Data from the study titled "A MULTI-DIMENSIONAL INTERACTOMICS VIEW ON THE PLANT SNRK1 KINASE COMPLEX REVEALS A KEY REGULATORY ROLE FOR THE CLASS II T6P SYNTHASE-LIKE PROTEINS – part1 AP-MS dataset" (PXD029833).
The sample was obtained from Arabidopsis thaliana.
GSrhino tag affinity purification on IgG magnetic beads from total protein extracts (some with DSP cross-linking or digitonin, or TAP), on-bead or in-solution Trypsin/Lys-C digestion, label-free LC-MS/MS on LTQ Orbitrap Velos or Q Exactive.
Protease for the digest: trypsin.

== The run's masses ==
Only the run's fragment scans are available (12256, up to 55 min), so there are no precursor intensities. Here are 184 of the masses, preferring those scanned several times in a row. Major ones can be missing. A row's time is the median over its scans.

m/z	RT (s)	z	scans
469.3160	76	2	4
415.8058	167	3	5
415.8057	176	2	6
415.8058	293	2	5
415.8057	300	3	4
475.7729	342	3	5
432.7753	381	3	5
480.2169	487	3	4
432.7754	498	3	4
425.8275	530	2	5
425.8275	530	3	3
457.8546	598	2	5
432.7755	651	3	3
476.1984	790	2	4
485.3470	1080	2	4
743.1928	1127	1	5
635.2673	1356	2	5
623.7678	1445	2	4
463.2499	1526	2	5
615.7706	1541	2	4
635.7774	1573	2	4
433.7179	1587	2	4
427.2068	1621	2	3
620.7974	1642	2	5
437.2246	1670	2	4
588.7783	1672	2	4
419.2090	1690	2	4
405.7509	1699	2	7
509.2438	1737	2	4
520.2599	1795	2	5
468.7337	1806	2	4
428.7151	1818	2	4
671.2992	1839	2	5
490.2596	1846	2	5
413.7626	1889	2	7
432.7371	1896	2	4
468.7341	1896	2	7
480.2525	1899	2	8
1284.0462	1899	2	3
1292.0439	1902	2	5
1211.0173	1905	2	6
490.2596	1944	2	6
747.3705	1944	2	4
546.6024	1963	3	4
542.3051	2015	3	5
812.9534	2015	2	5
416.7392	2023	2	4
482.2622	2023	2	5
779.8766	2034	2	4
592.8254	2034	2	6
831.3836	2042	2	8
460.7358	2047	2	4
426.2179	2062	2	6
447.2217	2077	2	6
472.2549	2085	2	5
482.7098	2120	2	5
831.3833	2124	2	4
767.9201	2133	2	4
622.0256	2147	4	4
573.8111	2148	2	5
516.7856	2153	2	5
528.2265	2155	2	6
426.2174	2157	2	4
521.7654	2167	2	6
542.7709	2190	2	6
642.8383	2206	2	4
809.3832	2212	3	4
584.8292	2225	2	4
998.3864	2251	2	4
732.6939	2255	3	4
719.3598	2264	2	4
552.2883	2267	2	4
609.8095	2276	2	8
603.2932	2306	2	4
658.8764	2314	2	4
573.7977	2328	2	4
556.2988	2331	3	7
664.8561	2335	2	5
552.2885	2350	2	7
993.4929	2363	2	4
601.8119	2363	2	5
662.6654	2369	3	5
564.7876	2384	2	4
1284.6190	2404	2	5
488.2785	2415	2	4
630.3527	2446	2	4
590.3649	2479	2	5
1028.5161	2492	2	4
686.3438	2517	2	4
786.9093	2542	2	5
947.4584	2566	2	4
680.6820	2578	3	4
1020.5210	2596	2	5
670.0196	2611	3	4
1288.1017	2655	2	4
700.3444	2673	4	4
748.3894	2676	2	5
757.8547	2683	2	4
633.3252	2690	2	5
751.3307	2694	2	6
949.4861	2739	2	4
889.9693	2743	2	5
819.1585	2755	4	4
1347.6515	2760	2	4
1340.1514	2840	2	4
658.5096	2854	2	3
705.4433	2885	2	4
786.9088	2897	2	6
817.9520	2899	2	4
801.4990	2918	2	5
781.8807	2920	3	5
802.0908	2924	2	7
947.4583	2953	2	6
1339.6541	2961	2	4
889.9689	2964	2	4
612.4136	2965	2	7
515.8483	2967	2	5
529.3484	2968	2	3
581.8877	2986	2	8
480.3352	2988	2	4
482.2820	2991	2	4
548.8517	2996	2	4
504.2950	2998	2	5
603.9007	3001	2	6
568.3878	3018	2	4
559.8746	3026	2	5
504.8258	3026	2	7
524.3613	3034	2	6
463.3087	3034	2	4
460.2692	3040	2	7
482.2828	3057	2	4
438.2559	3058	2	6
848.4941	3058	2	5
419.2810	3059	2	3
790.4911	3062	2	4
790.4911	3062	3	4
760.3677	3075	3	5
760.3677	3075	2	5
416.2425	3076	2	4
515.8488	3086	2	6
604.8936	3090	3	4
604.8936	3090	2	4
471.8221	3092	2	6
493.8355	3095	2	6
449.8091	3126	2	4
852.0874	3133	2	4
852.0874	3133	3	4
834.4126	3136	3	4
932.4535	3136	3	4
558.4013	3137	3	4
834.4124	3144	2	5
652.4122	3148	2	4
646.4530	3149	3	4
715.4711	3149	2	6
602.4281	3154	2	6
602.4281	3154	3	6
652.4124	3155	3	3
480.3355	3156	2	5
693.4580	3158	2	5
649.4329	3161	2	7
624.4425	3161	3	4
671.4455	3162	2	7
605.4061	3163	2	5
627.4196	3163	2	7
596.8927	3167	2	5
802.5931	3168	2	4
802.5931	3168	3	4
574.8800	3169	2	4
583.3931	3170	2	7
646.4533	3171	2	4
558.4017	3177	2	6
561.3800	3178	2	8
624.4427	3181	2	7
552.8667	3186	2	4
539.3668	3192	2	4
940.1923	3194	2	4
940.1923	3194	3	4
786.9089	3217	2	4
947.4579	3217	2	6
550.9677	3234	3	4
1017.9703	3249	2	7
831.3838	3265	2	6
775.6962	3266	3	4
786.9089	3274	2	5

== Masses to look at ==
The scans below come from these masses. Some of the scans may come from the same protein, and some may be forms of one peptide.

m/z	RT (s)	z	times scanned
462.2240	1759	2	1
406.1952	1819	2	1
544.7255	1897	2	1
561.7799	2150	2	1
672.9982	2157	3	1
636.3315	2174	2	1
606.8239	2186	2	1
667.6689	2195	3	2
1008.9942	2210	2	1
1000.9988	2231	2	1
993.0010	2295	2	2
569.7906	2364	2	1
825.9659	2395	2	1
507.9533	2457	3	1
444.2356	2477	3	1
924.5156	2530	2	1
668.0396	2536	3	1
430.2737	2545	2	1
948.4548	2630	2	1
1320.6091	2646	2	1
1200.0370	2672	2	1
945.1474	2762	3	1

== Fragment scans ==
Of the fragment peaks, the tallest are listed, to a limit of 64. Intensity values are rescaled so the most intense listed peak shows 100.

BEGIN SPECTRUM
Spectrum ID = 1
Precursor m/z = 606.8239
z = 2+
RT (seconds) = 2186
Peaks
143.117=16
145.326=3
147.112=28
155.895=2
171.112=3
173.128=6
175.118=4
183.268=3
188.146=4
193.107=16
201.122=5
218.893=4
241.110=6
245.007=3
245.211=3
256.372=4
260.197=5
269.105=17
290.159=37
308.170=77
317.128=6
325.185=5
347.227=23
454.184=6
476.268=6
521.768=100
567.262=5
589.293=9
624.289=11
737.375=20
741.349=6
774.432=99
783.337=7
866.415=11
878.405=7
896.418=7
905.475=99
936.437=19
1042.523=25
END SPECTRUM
Annotated peaks: 147.11: y1 +K | 260.20: y2 +I | 347.23: y3 +S | 476.27: y4 +E | 774.43: y7 +GQI | 905.48: y8 +M | 1042.52: y9 +H | 521.77: y9^2+ | 171.11: b2 +GI | 308.17: b3 +H | 624.29: b6 +MGQ | 737.38: b7 +I | 866.42: b8 +E | 290.16: b3-H2O | 143.12: a2 | 173.13: internal-SI-CO | 201.12: internal-SI | 241.11: internal-HM-CO | 269.11: internal-HM | 317.13: internal-MGQ | 454.18: internal-HMGQ
Proposed peptides:
1. GIHMGQIESIK, 0.99

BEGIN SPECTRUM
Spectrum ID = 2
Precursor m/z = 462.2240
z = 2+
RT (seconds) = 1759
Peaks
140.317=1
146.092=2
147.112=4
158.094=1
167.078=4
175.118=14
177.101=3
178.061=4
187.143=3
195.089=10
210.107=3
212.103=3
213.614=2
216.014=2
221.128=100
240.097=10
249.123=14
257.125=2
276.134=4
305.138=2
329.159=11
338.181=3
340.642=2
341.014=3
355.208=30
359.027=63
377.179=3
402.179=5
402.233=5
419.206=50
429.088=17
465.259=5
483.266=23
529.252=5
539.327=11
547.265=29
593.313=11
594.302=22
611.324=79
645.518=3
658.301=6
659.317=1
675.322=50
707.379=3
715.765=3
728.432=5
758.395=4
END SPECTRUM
Annotated peaks: 175.12: y1 +R | 419.21: y3 +PM[+15.9949] | 547.27: y4 +Q | 675.32: y5 +Q | 249.12: b2 +TF | 377.18: b3 +Q | 158.09: y1-NH3 | 355.21: y3-CH4SO | 402.18: y3-NH3 | 483.27: y4-CH4SO | 529.25: y4-H2O | 611.32: y5-CH4SO | 658.30: y5-NH3 | 758.40: y6-CH4SO | 221.13: a2 | 257.13: internal-QQ | 276.13: internal-FQ
Proposed peptides:
1. TFQQPM[+15.9949]R, 0.90

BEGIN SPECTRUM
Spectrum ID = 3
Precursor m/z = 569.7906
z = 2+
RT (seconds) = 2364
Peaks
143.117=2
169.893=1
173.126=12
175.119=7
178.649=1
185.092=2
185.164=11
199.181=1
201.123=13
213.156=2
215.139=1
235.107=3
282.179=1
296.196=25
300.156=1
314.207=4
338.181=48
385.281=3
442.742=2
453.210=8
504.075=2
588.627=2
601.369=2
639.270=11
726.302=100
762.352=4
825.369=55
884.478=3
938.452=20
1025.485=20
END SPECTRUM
Annotated peaks: 175.12: y1 +R | 338.18: y2 +Y | 453.21: y3 +D | 639.27: y5 +AD | 726.30: y6 +S | 825.37: y7 +V | 938.45: y8 +L | 1025.49: y9 +S | 201.12: b2 +LS | 314.21: b3 +L | 296.20: b3-H2O | 173.13: a2
Proposed peptides:
1. LSLVSADDYR, 0.99

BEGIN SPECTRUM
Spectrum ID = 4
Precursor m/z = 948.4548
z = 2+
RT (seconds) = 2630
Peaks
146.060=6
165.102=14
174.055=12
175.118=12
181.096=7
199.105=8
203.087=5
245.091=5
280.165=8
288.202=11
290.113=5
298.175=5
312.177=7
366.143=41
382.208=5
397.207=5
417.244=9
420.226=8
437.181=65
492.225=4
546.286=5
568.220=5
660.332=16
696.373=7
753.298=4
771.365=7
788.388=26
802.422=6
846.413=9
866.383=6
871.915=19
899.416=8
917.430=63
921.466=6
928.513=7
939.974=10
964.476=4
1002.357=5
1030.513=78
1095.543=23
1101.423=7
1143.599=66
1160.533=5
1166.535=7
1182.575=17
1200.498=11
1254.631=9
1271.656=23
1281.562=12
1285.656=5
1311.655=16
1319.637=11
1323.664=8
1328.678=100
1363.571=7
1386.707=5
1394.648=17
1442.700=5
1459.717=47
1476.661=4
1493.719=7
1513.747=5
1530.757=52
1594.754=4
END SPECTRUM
Annotated peaks: 175.12: y1 +R | 288.20: y2 +L | 417.24: y3 +E | 546.29: y4 +E | 660.33: y5 +N | 788.39: y6 +Q | 917.43: y7 +E | 1030.51: y8 +L | 1143.60: y9 +L | 1271.66: y10 +Q | 1328.68: y11 +G | 1459.72: y12 +M | 1530.76: y13 +A | 366.14: b2 +FW[+31.9898] | 437.18: b3 +A | 568.22: b4 +M | 753.30: b6 +GQ | 866.38: b7 +L | 771.37: y6-NH3 | 899.42: y7-H2O | 1254.63: y10-NH3 | 1311.66: y11-NH3 | 1442.70: y12-NH3 | 290.11: internal-W[+31.9898]A
Proposed peptides:
1. FW[+31.9898]AMGQLLEQNEELR, 0.90

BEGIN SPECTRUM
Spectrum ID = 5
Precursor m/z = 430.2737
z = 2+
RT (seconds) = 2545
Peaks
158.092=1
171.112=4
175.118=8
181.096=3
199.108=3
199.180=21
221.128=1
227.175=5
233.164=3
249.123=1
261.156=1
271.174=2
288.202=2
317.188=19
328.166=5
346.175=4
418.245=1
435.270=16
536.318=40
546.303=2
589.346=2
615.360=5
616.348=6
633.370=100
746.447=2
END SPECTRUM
Annotated peaks: 175.12: y1 +R | 288.20: y2 +L | 435.27: y3 +F | 536.32: y4 +T | 633.37: y5 +P | 317.19: y5^2+ | 746.45: y6 +L | 227.18: b2 +IL | 158.09: y1-NH3 | 271.17: y2-NH3 | 418.25: y3-NH3 | 615.36: y5-H2O | 616.35: y5-NH3 | 199.18: a2 | 171.11: internal-PT-CO | 181.10: internal-PT-H2O | 199.11: internal-PT | 221.13: internal-TF-CO | 249.12: internal-TF | 328.17: internal-PTF-H2O | 346.18: internal-PTF
Proposed peptides:
1. ILPTFLR, 0.99

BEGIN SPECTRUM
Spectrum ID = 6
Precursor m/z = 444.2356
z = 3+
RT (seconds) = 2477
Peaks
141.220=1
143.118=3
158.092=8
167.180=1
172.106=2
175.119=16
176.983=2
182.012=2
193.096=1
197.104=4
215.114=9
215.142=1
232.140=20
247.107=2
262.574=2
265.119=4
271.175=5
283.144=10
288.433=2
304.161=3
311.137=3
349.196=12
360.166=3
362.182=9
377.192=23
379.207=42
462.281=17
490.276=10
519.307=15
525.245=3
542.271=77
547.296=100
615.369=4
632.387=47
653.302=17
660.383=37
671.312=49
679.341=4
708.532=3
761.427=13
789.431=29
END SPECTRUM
Annotated peaks: 175.12: y1 +R | 232.14: y2 +G | 379.21: y3 +F | 542.27: y4 +Y | 671.31: y5 +E | 377.19: b3 +RGY | 490.28: b4 +I | 547.30: b5 +G | 660.38: b6 +L | 789.43: b7 +E | 158.09: y1-NH3 | 215.11: y2-NH3 | 362.18: y3-NH3 | 525.25: y4-NH3 | 653.30: y5-H2O | 197.10: b2-NH3 | 360.17: b3-NH3 | 349.20: a3 | 462.28: a4 | 632.39: a6 | 761.43: a7 | 283.14: internal-YF-CO | 311.14: internal-YF
Proposed peptides:
1. RGYIGLEYFGR, 0.99

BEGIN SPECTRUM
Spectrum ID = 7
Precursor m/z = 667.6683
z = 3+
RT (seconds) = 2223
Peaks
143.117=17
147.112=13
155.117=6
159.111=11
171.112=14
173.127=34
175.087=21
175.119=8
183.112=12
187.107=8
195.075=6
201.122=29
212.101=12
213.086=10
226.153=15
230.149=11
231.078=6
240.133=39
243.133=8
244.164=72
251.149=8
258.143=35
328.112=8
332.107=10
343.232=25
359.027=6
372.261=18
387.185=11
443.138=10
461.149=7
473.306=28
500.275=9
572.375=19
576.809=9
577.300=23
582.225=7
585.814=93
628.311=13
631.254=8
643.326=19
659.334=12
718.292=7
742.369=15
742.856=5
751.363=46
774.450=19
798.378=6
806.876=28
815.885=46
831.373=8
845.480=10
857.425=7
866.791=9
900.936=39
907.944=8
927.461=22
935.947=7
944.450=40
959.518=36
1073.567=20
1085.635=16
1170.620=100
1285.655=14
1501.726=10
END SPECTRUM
Annotated peaks: 147.11: y1 +K | 244.16: y2 +P | 372.26: y3 +K | 473.31: y4 +T | 572.38: y5 +V | 774.45: y6 +W[+15.9949] | 845.48: y7 +A | 959.52: y9 +GG | 1073.57: y10 +N | 1170.62: y11 +P | 585.81: y11^2+ | 1285.66: y12 +D | 643.33: y12^2+ | 1501.73: y14 +TD | 751.36: y14^2+ | 815.89: y15^2+ +E | 900.94: y17^2+ +GL | 944.45: y18^2+ +S | 201.12: b2 +LS | 258.14: b3 +G | 500.28: b5 +LE | 831.37: b8 +TDD | 226.15: y2-H2O | 576.81: y11-H2O^2+ | 577.30: y11-NH3^2+ | 742.86: y14-NH3^2+ | 806.88: y15-H2O^2+ | 935.95: y18-NH3^2+ | 183.11: b2-H2O | 240.13: b3-H2O | 173.13: a2 | 230.15: a3 | 143.12: internal-GL-CO | 171.11: internal-GL | 212.10: internal-PN | 213.09: internal-DP | 243.13: internal-LE | 328.11: internal-DDP | 332.11: internal-TDD | 387.19: internal-SGLE | 461.15: internal-ETDD
Proposed peptides:
1. LSGLETDDPNGGAW[+15.9949]VTKPK, 0.90

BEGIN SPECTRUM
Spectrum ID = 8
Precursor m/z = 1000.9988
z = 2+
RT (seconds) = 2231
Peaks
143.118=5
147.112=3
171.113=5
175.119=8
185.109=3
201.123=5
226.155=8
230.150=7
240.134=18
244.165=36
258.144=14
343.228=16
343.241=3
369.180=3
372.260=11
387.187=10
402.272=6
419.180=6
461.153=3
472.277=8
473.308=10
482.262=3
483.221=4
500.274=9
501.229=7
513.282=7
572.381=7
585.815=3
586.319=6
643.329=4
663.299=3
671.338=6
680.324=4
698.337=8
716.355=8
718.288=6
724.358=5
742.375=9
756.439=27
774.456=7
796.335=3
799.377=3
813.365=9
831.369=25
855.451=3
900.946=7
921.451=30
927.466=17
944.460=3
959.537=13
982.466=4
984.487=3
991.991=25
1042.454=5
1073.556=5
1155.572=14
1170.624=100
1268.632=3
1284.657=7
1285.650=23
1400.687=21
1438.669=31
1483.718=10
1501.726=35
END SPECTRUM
Same neutral mass as scan 7, at another charge and at about the same time. Recurring here: that scan's y10, y11, y11^2+, y12, y12^2+, y14, y17^2+ and y18^2+.
Annotated peaks: 147.11: y1 +K | 244.17: y2 +P | 372.26: y3 +K | 473.31: y4 +T | 572.38: y5 +V | 774.46: y6 +W[+15.9949] | 959.54: y9 +GGA | 1073.56: y10 +N | 1170.62: y11 +P | 585.82: y11^2+ | 1285.65: y12 +D | 643.33: y12^2+ | 1400.69: y13 +D | 1501.73: y14 +T | 900.95: y17^2+ +GLE | 944.46: y18^2+ +S | 201.12: b2 +LS | 258.14: b3 +G | 500.27: b5 +LE | 716.36: b7 +TD | 831.37: b8 +D | 1042.45: b10 +PN | 226.16: y2-H2O | 756.44: y6-H2O | 1268.63: y12-NH3 | 1483.72: y14-H2O | 742.38: y14-H2O^2+ | 240.13: b3-H2O | 482.26: b5-H2O | 698.34: b7-H2O | 813.37: b8-H2O | 230.15: a3 | 472.28: a5 | 991.99: precursor-H2O^2+ | 143.12: internal-GL-CO | 171.11: internal-GL | 387.19: internal-SGLE | 461.15: internal-ETDD
Proposed peptides:
1. LSGLETDDPNGGAW[+15.9949]VTKPK, 0.85

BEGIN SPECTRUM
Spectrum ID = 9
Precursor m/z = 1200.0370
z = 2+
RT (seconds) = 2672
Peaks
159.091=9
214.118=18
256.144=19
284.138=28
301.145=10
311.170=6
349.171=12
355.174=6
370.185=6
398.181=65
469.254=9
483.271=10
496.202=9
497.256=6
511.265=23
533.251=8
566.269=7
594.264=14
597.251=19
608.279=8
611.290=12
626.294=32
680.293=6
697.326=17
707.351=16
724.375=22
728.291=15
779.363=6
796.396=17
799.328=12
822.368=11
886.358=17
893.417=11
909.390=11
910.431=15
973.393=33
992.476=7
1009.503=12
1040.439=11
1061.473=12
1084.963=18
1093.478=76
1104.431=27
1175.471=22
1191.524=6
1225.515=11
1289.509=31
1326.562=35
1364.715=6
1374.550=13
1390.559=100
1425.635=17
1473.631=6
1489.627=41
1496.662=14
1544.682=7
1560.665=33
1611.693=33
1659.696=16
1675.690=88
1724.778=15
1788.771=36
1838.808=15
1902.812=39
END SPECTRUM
Annotated peaks: 349.17: y3 +SDK | 496.20: y4 +M[+15.9949] | 597.25: y5 +T | 728.29: y6 +M | 799.33: y7 +A | 886.36: y8 +S | 973.39: y9 +S | 1104.43: y10 +M | 1175.47: y11 +A | 1289.51: y12 +N | 1390.56: y13 +T | 1489.63: y14 +V | 1560.67: y15 +A | 1675.69: y16 +D | 1788.77: y17 +I | 1902.81: y18 +N | 1093.48: y20^2+ +PW | 214.12: b2 +VN | 311.17: b3 +P | 611.29: b5 +WN | 724.38: b6 +I | 910.43: b8 +DA | 1009.50: b9 +V | 533.25: y5-CH4SO | 909.39: y9-CH4SO | 1040.44: y10-CH4SO | 1225.52: y12-CH4SO | 1326.56: y13-CH4SO | 1425.64: y14-CH4SO | 1496.66: y15-CH4SO | 1611.69: y16-CH4SO | 1724.78: y17-CH4SO | 1838.81: y18-CH4SO | 1061.47: y20-CH4SO^2+ | 1084.96: y20-NH3^2+ | 594.26: b5-NH3 | 707.35: b6-NH3 | 822.37: b7-NH3 | 893.42: b8-NH3 | 992.48: b9-NH3 | 1191.52: precursor-NH3^2+ | 256.14: internal-PW-CO | 284.14: internal-PW | 398.18: internal-NPW | 511.27: internal-PWNI | 626.29: internal-PWNID | 697.33: internal-PWNIDA | 159.09: imm W
Proposed peptides:
1. VNPWNIDAVTNAMSSAMTM[+15.9949]SDK, 0.99

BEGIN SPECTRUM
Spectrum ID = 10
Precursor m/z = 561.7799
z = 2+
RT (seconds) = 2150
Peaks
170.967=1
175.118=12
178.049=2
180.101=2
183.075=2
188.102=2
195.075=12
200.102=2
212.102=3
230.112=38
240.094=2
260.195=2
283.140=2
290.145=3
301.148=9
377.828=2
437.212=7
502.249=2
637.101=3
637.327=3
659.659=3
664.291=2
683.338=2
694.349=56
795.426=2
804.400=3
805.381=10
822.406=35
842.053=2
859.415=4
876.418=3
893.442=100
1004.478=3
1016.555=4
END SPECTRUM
Annotated peaks: 175.12: y1 +R | 290.15: y2 +D | 437.21: y3 +F | 637.33: y5 +SL | 694.35: y6 +G | 822.41: y7 +Q | 893.44: y8 +A | 230.11: b2 +TQ | 301.15: b3 +A | 804.40: y7-H2O | 805.38: y7-NH3 | 876.42: y8-NH3 | 1004.48: y9-NH3 | 502.25: y9-H2O^2+ | 212.10: b2-H2O | 283.14: b3-H2O | 200.10: internal-QA
Proposed peptides:
1. TQAQGSLFDR, 0.99

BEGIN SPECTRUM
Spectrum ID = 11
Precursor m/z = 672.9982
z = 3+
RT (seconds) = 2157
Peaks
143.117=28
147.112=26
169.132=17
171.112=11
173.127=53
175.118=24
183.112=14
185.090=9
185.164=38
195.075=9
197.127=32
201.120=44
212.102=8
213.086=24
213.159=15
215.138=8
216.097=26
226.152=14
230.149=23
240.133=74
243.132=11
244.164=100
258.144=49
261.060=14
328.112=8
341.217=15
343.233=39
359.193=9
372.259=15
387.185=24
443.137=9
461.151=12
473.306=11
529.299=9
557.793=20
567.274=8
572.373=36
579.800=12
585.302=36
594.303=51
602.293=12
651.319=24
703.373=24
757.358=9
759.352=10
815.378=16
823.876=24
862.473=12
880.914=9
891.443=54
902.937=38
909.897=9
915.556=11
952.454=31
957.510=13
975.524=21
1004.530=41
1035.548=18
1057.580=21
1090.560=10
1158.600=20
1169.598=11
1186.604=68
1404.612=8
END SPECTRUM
Against scan 7, this peptide measures about 15.99 Da heavier. Recurring here: scan 7's b2, b3, y1, y2, y3, y4 and y5. Shifted by that mass, divided by the ion's charge: scan 7's y9 to 975.52, y11 to 1186.60, y12^2+ to 651.32, y14^2+ to 759.35, y15^2+ to 823.88.
Annotated peaks: 147.11: y1 +K | 244.16: y2 +P | 372.26: y3 +K | 473.31: y4 +T | 572.37: y5 +V | 975.52: y9 | 1186.60: y11 +PN | 651.32: y12^2+ +D | 759.35: y14^2+ +TD | 823.88: y15^2+ +E | 952.45: y18^2+ +SGL | 201.12: b2 +LS | 258.14: b3 +G | 226.15: y2-H2O | 957.51: y9-H2O | 1169.60: y11-NH3 | 585.30: y11-NH3^2+ | 815.38: y15-NH3^2+ | 183.11: b2-H2O | 240.13: b3-H2O | 173.13: a2 | 230.15: a3 | 143.12: internal-GL-CO | 171.11: internal-GL | 185.09: internal-DP-CO | 212.10: internal-PN | 213.09: internal-DP | 215.14: internal-LE-CO | 243.13: internal-LE | 328.11: internal-DDP | 387.19: internal-SGLE | 461.15: internal-ETDD
Proposed peptides:
1. LSGLETDDPNGGAW[+31.9898]VTKPK, 0.85

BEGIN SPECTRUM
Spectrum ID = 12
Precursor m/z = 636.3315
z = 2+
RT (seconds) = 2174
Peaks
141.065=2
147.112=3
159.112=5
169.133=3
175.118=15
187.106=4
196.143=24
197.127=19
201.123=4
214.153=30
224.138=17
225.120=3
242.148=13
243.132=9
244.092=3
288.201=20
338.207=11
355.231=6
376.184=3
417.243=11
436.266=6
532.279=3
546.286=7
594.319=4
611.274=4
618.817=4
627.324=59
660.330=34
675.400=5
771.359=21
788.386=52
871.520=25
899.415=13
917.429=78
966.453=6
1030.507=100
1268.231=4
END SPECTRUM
Against scan 4, this peptide measures about 624.25 Da lighter. Recurring here: scan 4's y1, y2, y3, y4, y5, y6, y7 and y8.
Annotated peaks: 175.12: y1 +R | 288.20: y2 +L | 417.24: y3 +E | 546.29: y4 +E | 660.33: y5 +N | 788.39: y6 +Q | 917.43: y7 +E | 1030.51: y8 +L | 242.15: b2 +QL | 355.23: b3 +L | 771.36: y6-NH3 | 899.42: y7-H2O | 224.14: b2-H2O | 225.12: b2-NH3 | 338.21: b3-NH3 | 594.32: b5-H2O | 966.45: b8-H2O | 214.15: a2 | 627.32: precursor-H2O^2+ | 243.13: internal-LE | 244.09: internal-NE
Proposed peptides:
1. QLLEQNEELR, 0.99

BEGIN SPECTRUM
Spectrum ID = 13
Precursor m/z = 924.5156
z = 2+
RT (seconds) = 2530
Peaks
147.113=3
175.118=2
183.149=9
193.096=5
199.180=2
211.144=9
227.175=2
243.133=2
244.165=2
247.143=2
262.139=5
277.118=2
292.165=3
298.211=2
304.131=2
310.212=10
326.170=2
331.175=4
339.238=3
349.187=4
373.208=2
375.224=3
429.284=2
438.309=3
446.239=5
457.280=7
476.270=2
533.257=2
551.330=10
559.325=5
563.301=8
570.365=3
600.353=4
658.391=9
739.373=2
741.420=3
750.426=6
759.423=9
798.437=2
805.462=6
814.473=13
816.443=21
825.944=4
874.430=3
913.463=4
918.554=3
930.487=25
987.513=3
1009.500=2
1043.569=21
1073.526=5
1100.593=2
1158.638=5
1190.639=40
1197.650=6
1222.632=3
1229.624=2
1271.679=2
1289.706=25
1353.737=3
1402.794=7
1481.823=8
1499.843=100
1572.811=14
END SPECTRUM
Annotated peaks: 147.11: y1 +K | 262.14: y2 +D | 375.22: y3 +L | 476.27: y4 +T | 563.30: y5 +S | 759.42: y7 +PV | 816.44: y8 +G | 930.49: y9 +N | 1043.57: y10 +I | 1190.64: y11 +F | 1289.71: y12 +V | 1402.79: y13 +I | 1499.84: y14 +P | 750.43: y14^2+ | 814.47: y15^2+ +K | 349.19: b3 +GYK | 446.24: b4 +P | 559.33: b5 +I | 658.39: b6 +V | 805.46: b7 +F | 741.42: y7-H2O | 798.44: y8-H2O | 913.46: y9-NH3 | 1481.82: y14-H2O | 331.18: b3-H2O | 193.10: a2 | 183.15: internal-PI-CO | 211.14: internal-PI | 247.14: internal-VF | 292.17: internal-YK | 310.21: internal-PIV | 339.24: internal-KPI | 438.31: internal-KPIV | 457.28: internal-PIVF | 570.37: internal-PIVFI
Proposed peptides:
1. GYKPIVFINGPVSTLDK, 0.99

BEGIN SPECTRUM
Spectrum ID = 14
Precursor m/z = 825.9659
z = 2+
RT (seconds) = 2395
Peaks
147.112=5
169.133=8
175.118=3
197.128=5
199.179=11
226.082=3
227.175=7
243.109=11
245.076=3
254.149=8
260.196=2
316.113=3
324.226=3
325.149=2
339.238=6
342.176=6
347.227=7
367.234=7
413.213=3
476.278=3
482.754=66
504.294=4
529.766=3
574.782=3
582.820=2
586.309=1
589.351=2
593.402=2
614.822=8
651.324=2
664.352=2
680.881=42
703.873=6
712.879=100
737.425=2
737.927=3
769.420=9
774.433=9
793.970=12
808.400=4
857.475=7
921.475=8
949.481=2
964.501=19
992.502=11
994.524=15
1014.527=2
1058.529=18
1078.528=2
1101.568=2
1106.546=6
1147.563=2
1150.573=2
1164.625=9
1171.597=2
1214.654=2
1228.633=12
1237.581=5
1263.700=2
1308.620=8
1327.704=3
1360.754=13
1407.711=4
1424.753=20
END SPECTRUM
Relative to scan 1, the neutral mass is about 438.28 Da heavier. Recurring here: that scan's y1, y2, y3, y4 and y7.
Annotated peaks: 147.11: y1 +K | 260.20: y2 +I | 347.23: y3 +S | 476.28: y4 +E | 589.35: y5 +I | 774.43: y7 +GQ | 921.48: y8 +M[+15.9949] | 1058.53: y9 +H | 529.77: y9^2+ | 1171.60: y10 +I | 586.31: y10^2+ | 1228.63: y11 +G | 614.82: y11^2+ | 1327.70: y12 +V | 664.35: y12^2+ | 1424.75: y13 +P | 712.88: y13^2+ | 769.42: y14^2+ +L | 227.18: b2 +IL | 324.23: b3 +P | 593.40: b6 +VGI | 857.48: y8-CH4SO | 994.52: y9-CH4SO | 582.82: y11-CH4SO^2+ | 1263.70: y12-CH4SO | 1360.75: y13-CH4SO | 1407.71: y13-NH3 | 680.88: y13-CH4SO^2+ | 703.87: y13-H2O^2+ | 737.43: y14-CH4SO^2+ | 199.18: a2 | 793.97: precursor-CH4SO^2+ | 169.13: internal-PV-CO | 197.13: internal-PV | 254.15: internal-PVG | 367.23: internal-LPVG | 504.29: internal-PVGIH | 651.32: internal-PVGIHM[+15.9949]
Proposed peptides:
1. ILPVGIHM[+15.9949]GQIESIK, 0.99

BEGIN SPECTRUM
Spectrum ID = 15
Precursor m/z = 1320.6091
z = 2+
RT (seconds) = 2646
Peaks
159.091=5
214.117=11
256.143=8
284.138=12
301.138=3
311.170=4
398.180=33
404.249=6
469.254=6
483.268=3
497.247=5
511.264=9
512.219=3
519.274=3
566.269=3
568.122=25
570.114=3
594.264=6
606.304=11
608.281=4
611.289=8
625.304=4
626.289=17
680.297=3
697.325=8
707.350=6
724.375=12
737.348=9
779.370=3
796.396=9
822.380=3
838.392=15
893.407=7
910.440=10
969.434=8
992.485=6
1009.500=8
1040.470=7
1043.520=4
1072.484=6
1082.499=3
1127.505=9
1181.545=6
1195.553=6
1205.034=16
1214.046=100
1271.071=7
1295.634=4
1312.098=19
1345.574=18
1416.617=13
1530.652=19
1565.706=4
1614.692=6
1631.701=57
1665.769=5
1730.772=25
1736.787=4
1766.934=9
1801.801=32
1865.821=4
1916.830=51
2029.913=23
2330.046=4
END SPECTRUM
Against scan 9, this peptide measures about 241.14 Da heavier. Recurring here: that scan's b2, b3, b5, b6, b8 and b9. Moved by the same mass: that scan's y4 to 737.35 (y6 here), y5 to 838.39 (y7 here), y6 to 969.43 (y8 here), y7 to 1040.47 (y9 here), y8 to 1127.51 (y10 here).
Annotated peaks: 404.25: y3 +KEK | 519.27: y4 +D | 606.30: y5 +S | 737.35: y6 +M | 838.39: y7 +T | 969.43: y8 +M | 1040.47: y9 +A | 1127.51: y10 +S | 1345.57: y12 +MS | 1416.62: y13 +A | 1530.65: y14 +N | 1631.70: y15 +T | 1730.77: y16 +V | 1801.80: y17 +A | 1916.83: y18 +D | 2029.91: y19 +I | 1072.48: y20^2+ +N | 2330.05: y21 +W | 1214.05: y22^2+ +P | 1271.07: y23^2+ +N | 214.12: b2 +VN | 311.17: b3 +P | 497.25: b4 +W | 611.29: b5 +N | 724.38: b6 +I | 910.44: b8 +DA | 1009.50: b9 +V | 1295.63: b12 +TNA | 1614.69: y15-NH3 | 1205.03: y22-H2O^2+ | 594.26: b5-NH3 | 707.35: b6-NH3 | 822.38: b7-NH3 | 893.41: b8-NH3 | 992.49: b9-NH3 | 469.25: a4 | 1312.10: precursor-NH3^2+ | 256.14: internal-PW-CO | 284.14: internal-PW | 398.18: internal-NPW | 511.26: internal-PWNI | 626.29: internal-PWNID | 697.33: internal-PWNIDA | 159.09: imm W
Proposed peptides:
1. VNPWNIDAVTNAMSSAMTMSDKEK, 0.99

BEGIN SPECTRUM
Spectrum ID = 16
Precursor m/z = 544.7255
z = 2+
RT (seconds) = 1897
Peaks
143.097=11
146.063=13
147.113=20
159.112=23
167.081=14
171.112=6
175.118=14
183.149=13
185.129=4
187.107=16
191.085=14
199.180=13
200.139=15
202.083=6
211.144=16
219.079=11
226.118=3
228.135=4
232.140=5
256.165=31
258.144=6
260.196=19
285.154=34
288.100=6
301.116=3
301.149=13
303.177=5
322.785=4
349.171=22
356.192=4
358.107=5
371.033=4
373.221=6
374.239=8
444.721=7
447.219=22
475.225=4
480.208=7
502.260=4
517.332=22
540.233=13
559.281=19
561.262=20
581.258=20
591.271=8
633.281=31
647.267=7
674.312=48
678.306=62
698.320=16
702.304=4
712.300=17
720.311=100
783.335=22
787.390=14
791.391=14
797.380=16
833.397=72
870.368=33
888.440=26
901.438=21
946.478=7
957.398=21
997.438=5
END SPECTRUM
Annotated peaks: 147.11: y1 +K | 349.17: y3 +SD | 480.21: y4 +M | 581.26: y5 +T | 712.30: y6 +M | 783.34: y7 +A | 870.37: y8 +S | 957.40: y9 +S | 219.08: b2 +MS | 288.10: b3-H2O | 191.09: a2
Proposed peptides:
1. MSSAMTMSDK, 0.99

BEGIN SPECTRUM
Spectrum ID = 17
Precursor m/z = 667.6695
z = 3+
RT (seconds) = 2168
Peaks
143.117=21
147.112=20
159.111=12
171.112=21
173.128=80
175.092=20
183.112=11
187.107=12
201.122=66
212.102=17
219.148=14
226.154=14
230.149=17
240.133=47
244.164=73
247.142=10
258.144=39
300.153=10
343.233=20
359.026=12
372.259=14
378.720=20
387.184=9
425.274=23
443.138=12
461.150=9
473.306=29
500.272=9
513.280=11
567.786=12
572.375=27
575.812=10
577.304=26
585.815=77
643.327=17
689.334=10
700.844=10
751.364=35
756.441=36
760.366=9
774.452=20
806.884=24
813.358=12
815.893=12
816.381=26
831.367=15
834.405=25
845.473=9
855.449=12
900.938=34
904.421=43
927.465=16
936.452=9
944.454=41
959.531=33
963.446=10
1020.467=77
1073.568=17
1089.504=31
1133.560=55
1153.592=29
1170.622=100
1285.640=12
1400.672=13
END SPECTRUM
Same precursor as scan 7. Shared peaks include that scan's y10, y11, y11^2+, y12, y12^2+, y14^2+, y17^2+ and y18^2+.
Annotated peaks: 147.11: y1 +K | 244.16: y2 +P | 372.26: y3 +K | 473.31: y4 +T | 572.38: y5 +V | 774.45: y6 +W[+15.9949] | 959.53: y9 +GGA | 1073.57: y10 +N | 1170.62: y11 +P | 585.82: y11^2+ | 1285.64: y12 +D | 643.33: y12^2+ | 1400.67: y13 +D | 700.84: y13^2+ | 751.36: y14^2+ +T | 900.94: y17^2+ +GLE | 944.45: y18^2+ +S | 201.12: b2 +LS | 258.14: b3 +G | 500.27: b5 +LE | 831.37: b8 +TDD | 226.15: y2-H2O | 756.44: y6-H2O | 378.72: y6-H2O^2+ | 1153.59: y11-NH3 | 577.30: y11-NH3^2+ | 806.88: y15-H2O^2+ | 183.11: b2-H2O | 240.13: b3-H2O | 813.36: b8-H2O | 173.13: a2 | 230.15: a3 | 143.12: internal-GL-CO | 171.11: internal-GL | 212.10: internal-PN | 300.15: internal-GLE | 387.18: internal-SGLE | 461.15: internal-ETDD
Proposed peptides:
1. LSGLETDDPNGGAW[+15.9949]VTKPK, 0.90

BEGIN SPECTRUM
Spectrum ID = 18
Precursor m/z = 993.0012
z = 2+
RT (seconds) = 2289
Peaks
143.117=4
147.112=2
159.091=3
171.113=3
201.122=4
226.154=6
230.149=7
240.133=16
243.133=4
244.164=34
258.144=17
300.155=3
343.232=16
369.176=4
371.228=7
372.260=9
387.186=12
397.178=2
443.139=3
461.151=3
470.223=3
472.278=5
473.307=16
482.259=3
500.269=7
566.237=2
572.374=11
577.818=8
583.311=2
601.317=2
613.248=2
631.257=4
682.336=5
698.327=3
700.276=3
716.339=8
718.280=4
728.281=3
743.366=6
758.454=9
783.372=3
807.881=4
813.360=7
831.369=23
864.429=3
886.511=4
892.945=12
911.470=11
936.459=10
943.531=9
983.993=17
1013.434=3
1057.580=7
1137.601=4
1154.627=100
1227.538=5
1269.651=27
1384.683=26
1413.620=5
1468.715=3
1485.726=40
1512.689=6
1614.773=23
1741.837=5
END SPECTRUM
Against scan 8, this peptide measures about 16.00 Da lighter. The peaks in common include scan 8's b5, b7, b8, y1, y2, y3, y4 and y5. Moved by the same mass, divided by the ion's charge: that scan's y6 to 758.45, y9 to 943.53, y10 to 1057.58, y11 to 1154.63, y11^2+ to 577.82.
Annotated peaks: 147.11: y1 +K | 244.16: y2 +P | 372.26: y3 +K | 473.31: y4 +T | 572.37: y5 +V | 758.45: y6 +W | 886.51: y8 +GA | 943.53: y9 +G | 1057.58: y10 +N | 1154.63: y11 +P | 577.82: y11^2+ | 1269.65: y12 +D | 1384.68: y13 +D | 1485.73: y14 +T | 743.37: y14^2+ | 1614.77: y15 +E | 807.88: y15^2+ | 864.43: y16^2+ +L | 892.95: y17^2+ +G | 936.46: y18^2+ +S | 201.12: b2 +LS | 258.14: b3 +G | 371.23: b4 +L | 500.27: b5 +E | 601.32: b6 +T | 716.34: b7 +D | 831.37: b8 +D | 1227.54: b13 | 1413.62: b14 +W | 1512.69: b15 +V | 1741.84: b17 +TK | 226.15: y2-H2O | 1137.60: y11-NH3 | 1468.72: y14-NH3 | 240.13: b3-H2O | 482.26: b5-H2O | 583.31: b6-H2O | 698.33: b7-H2O | 813.36: b8-H2O | 230.15: a3 | 343.23: a4 | 472.28: a5 | 983.99: precursor-H2O^2+ | 143.12: internal-GL-CO | 171.11: internal-GL | 243.13: internal-LE | 300.16: internal-GLE | 387.19: internal-SGLE | 397.18: internal-PNGGA | 461.15: internal-ETDD | 159.09: imm W
Proposed peptides:
1. LSGLETDDPNGGAWVTKPK, 0.99

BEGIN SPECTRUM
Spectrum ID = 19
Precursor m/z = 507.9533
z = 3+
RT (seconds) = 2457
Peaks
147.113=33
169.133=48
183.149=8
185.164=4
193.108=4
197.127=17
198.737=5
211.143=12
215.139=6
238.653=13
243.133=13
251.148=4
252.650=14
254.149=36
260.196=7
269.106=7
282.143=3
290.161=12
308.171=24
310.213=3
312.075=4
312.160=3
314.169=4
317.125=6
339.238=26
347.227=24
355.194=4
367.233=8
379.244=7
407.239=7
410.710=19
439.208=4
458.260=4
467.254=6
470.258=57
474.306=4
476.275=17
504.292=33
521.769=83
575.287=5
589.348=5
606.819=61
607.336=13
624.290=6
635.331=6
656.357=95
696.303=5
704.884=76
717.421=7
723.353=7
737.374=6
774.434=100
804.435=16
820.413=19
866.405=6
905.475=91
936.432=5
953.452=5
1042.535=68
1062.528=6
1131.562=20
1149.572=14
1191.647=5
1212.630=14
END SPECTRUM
Against scan 1, the neutral mass is about 309.20 Da heavier. Recurring here: scan 1's y1, y2, y3, y4, y7, y8, y9 and y9^2+.
Annotated peaks: 147.11: y1 +K | 260.20: y2 +I | 347.23: y3 +S | 476.28: y4 +E | 589.35: y5 +I | 717.42: y6 +Q | 774.43: y7 +G | 905.48: y8 +M | 1042.54: y9 +H | 521.77: y9^2+ | 1212.63: y11 +GI | 606.82: y11^2+ | 656.36: y12^2+ +V | 704.88: y13^2+ +P | 470.26: y13^3+ | 211.14: b2 +LP | 310.21: b3 +V | 367.23: b4 +G | 467.25: b9^2+ | 458.26: y4-H2O | 183.15: a2 | 339.24: a4 | 169.13: internal-PV-CO | 197.13: internal-PV | 215.14: internal-IE-CO | 243.13: internal-IE | 251.15: internal-IH | 254.15: internal-PVG | 269.11: internal-HM | 308.17: internal-GIH | 317.13: internal-MGQ | 407.24: internal-VGIH | 439.21: internal-GIHM | 504.29: internal-PVGIH | 635.33: internal-PVGIHM
Proposed peptides:
1. LPVGIHMGQIESIK, 0.99

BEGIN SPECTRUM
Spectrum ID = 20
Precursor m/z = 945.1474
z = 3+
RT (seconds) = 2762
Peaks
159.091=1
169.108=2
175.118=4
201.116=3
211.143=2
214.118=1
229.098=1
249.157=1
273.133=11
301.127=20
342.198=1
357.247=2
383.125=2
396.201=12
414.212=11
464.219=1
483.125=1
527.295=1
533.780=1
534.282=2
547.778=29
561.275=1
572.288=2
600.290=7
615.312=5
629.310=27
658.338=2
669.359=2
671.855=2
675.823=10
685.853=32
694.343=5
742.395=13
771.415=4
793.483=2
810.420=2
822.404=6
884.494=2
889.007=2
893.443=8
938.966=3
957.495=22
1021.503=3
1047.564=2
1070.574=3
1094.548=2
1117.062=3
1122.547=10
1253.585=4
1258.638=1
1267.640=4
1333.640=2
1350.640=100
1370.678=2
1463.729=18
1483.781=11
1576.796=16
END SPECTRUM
Compared with scan 10, this peptide measures about 1710.88 Da heavier. The peaks in common include scan 10's y1, y6, y7 and y8.
Annotated peaks: 175.12: y1 +R | 694.34: y6 | 822.40: y7 +Q | 893.44: y8 +A | 1021.50: y9 +Q | 1122.55: y10 +T | 1253.59: y11 +M | 1350.64: y12 +P | 675.82: y12^2+ | 1463.73: y13 +L | 1576.80: y14 +L | 938.97: y16^2+ +HY | 301.13: b2 +HY | 414.21: b3 +L | 600.29: b4 +W | 810.42: b6 +PI | 957.50: b7 +F | 1094.55: b8 +H | 547.78: b8^2+ | 629.31: b9^2+ +Y | 685.85: b10^2+ +L | 1483.78: b11 +L | 742.40: b11^2+ | 1258.64: y21-NH3^2+ | 396.20: b3-H2O | 273.13: a2 | 211.14: internal-PI | 229.10: internal-PM | 527.30: internal-HYLL | 561.28: internal-IFHY | 771.42: internal-PIFHYL | 159.09: imm W
Proposed peptides:
1. HYLWPIFHYLLPMTQAQGSLFDR, 0.99

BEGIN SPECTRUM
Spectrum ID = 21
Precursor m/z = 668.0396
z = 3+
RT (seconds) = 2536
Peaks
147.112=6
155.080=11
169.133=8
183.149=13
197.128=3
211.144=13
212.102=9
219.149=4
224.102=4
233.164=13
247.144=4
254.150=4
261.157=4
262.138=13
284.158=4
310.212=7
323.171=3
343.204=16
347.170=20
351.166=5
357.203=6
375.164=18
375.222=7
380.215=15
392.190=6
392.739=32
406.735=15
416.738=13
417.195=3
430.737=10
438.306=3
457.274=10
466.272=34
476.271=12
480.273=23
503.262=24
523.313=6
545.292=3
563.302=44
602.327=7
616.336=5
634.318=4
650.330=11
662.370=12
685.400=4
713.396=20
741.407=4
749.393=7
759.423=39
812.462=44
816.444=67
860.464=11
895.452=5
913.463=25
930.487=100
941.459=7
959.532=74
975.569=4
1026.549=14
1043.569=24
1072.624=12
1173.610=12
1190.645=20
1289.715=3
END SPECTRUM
Relative to scan 13, the neutral mass is about 154.08 Da heavier. Recurring here: that scan's y4, y5, y7, y8, y9, y10, y11 and y12. Moved by the same mass: scan 13's b3 to 503.26 (b5 here), b5 to 713.40 (b7 here), b6 to 812.46 (b8 here), b7 to 959.53 (b9 here).
Annotated peaks: 147.11: y1 +K | 262.14: y2 +D | 375.22: y3 +L | 476.27: y4 +T | 563.30: y5 +S | 662.37: y6 +V | 759.42: y7 +P | 380.22: y7^2+ | 816.44: y8 +G | 930.49: y9 +N | 1043.57: y10 +I | 1190.65: y11 +F | 1289.72: y12 +V | 155.08: b2 +PG | 212.10: b3 +G | 375.16: b4 +Y | 503.26: b5 +K | 713.40: b7 +PI | 357.20: b7^2+ | 812.46: b8 +V | 406.74: b8^2+ | 959.53: b9 +F | 480.27: b9^2+ | 1072.62: b10 +I | 545.29: y5-H2O | 741.41: y7-H2O | 913.46: y9-NH3 | 1026.55: y10-NH3 | 1173.61: y11-NH3 | 347.17: a4 | 685.40: a7 | 169.13: internal-PV-CO | 183.15: internal-PI-CO | 197.13: internal-PV | 211.14: internal-PI | 219.15: internal-VF-CO | 233.16: internal-FI-CO | 247.14: internal-VF | 254.15: internal-GPV | 261.16: internal-FI | 284.16: internal-PVS | 310.21: internal-PIV | 417.20: internal-STLD | 438.31: internal-KPIV
Proposed peptides:
1. PGGYKPIVFINGPVSTLDK, 0.99

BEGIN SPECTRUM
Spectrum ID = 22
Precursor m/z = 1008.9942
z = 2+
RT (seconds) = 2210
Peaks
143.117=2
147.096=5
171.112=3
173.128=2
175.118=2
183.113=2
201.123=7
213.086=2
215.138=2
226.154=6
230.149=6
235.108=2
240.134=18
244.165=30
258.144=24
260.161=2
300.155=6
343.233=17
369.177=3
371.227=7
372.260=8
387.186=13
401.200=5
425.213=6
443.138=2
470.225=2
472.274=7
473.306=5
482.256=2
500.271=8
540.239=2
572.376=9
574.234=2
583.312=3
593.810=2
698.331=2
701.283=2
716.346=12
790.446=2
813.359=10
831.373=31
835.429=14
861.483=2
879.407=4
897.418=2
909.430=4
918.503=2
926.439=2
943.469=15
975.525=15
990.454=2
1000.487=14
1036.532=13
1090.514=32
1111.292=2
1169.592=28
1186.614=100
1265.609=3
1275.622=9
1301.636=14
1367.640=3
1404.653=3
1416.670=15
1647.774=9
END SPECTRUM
Same neutral mass as scan 11, in a different charge state. Shared peaks include that scan's b2, b3, y2, y3, y4, y5, y9 and y11.
Annotated peaks: 244.17: y2 +PK | 372.26: y3 +K | 473.31: y4 +T | 572.38: y5 +V | 790.45: y6 +W[+31.9898] | 861.48: y7 +A | 918.50: y8 +G | 975.53: y9 +G | 1186.61: y11 +PN | 593.81: y11^2+ | 1301.64: y12 +D | 1416.67: y13 +D | 201.12: b2 +LS | 258.14: b3 +G | 371.23: b4 +L | 500.27: b5 +E | 716.35: b7 +TD | 831.37: b8 +D | 226.15: y2-H2O | 1169.59: y11-NH3 | 183.11: b2-H2O | 240.13: b3-H2O | 482.26: b5-H2O | 583.31: b6-H2O | 698.33: b7-H2O | 813.36: b8-H2O | 173.13: a2 | 230.15: a3 | 343.23: a4 | 472.27: a5 | 1000.49: precursor-NH3^2+ | 143.12: internal-GL-CO | 171.11: internal-GL | 213.09: internal-DP | 300.16: internal-GLE | 387.19: internal-SGLE | 401.20: internal-GLET
Proposed peptides:
1. LSGLETDDPNGGAW[+31.9898]VTKPK, 0.90

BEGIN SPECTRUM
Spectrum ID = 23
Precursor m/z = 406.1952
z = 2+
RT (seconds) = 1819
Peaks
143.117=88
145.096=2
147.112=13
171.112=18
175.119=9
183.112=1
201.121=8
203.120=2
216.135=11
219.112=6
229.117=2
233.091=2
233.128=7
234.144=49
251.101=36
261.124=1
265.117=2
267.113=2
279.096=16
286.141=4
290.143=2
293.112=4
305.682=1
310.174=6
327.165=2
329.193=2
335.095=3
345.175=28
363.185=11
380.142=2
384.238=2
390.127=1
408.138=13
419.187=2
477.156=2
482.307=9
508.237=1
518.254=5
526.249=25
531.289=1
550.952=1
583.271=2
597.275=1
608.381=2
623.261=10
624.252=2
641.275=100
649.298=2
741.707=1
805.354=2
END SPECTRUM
Annotated peaks: 147.11: y1 +K | 234.14: y2 +S | 363.19: y3 +E | 526.25: y4 +Y | 641.28: y5 +D | 171.11: b2 +GL | 286.14: b3 +D | 216.14: y2-H2O | 345.18: y3-H2O | 508.24: y4-H2O | 623.26: y5-H2O | 624.25: y5-NH3 | 143.12: a2 | 201.12: internal-LD-CO | 229.12: internal-LD | 251.10: internal-DY-CO | 265.12: internal-YE-CO | 279.10: internal-DY | 293.11: internal-YE | 380.14: internal-YES | 390.13: internal-DYE-H2O | 408.14: internal-DYE
Proposed peptides:
1. GLDYESK, 0.98

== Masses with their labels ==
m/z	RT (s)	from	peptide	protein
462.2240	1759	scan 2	TFQQPM[+15.9949]R	a variant or close relative of TPS11
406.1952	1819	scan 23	GLDYESK	TPS11 (or a close relative)
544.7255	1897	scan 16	MSSAMTMSDK	TPS11
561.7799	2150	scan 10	TQAQGSLFDR	TPS11
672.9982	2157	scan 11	LSGLETDDPNGGAW[+31.9898]VTKPK	TPS11
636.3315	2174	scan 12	QLLEQNEELR	TPS11
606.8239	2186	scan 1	GIHMGQIESIK	TPS11
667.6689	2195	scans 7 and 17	LSGLETDDPNGGAW[+15.9949]VTKPK	TPS11
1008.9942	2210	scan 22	LSGLETDDPNGGAW[+31.9898]VTKPK	TPS11
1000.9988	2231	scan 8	LSGLETDDPNGGAW[+15.9949]VTKPK	TPS11
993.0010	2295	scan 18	LSGLETDDPNGGAWVTKPK	TPS11
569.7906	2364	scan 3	LSLVSADDYR	TPS11
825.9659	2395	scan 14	ILPVGIHM[+15.9949]GQIESIK	TPS11
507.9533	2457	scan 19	LPVGIHMGQIESIK	TPS11
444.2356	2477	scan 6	RGYIGLEYFGR	TPS11
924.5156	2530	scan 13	GYKPIVFINGPVSTLDK	TPS11
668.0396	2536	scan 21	PGGYKPIVFINGPVSTLDK	TPS11
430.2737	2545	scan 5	ILPTFLR	TPS11
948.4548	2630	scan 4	FW[+31.9898]AMGQLLEQNEELR	TPS11
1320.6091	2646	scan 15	VNPWNIDAVTNAMSSAMTMSDKEK	TPS11
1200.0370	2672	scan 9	VNPWNIDAVTNAMSSAMTM[+15.9949]SDK	TPS11
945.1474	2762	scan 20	HYLWPIFHYLLPMTQAQGSLFDR	TPS11

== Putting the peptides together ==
- Scans 1, 2, 3, 4, 5, 6, 7, 8, 9, 10, 11, 12, 13, 14, 15, 16, 17, 18, 19, 20, 21, 22 and 23: 18 peptides of Probable alpha,alpha-trehalose-phosphate synthase [UDP-forming] 11 (TPS11, Q9ZV48) or of its close relatives.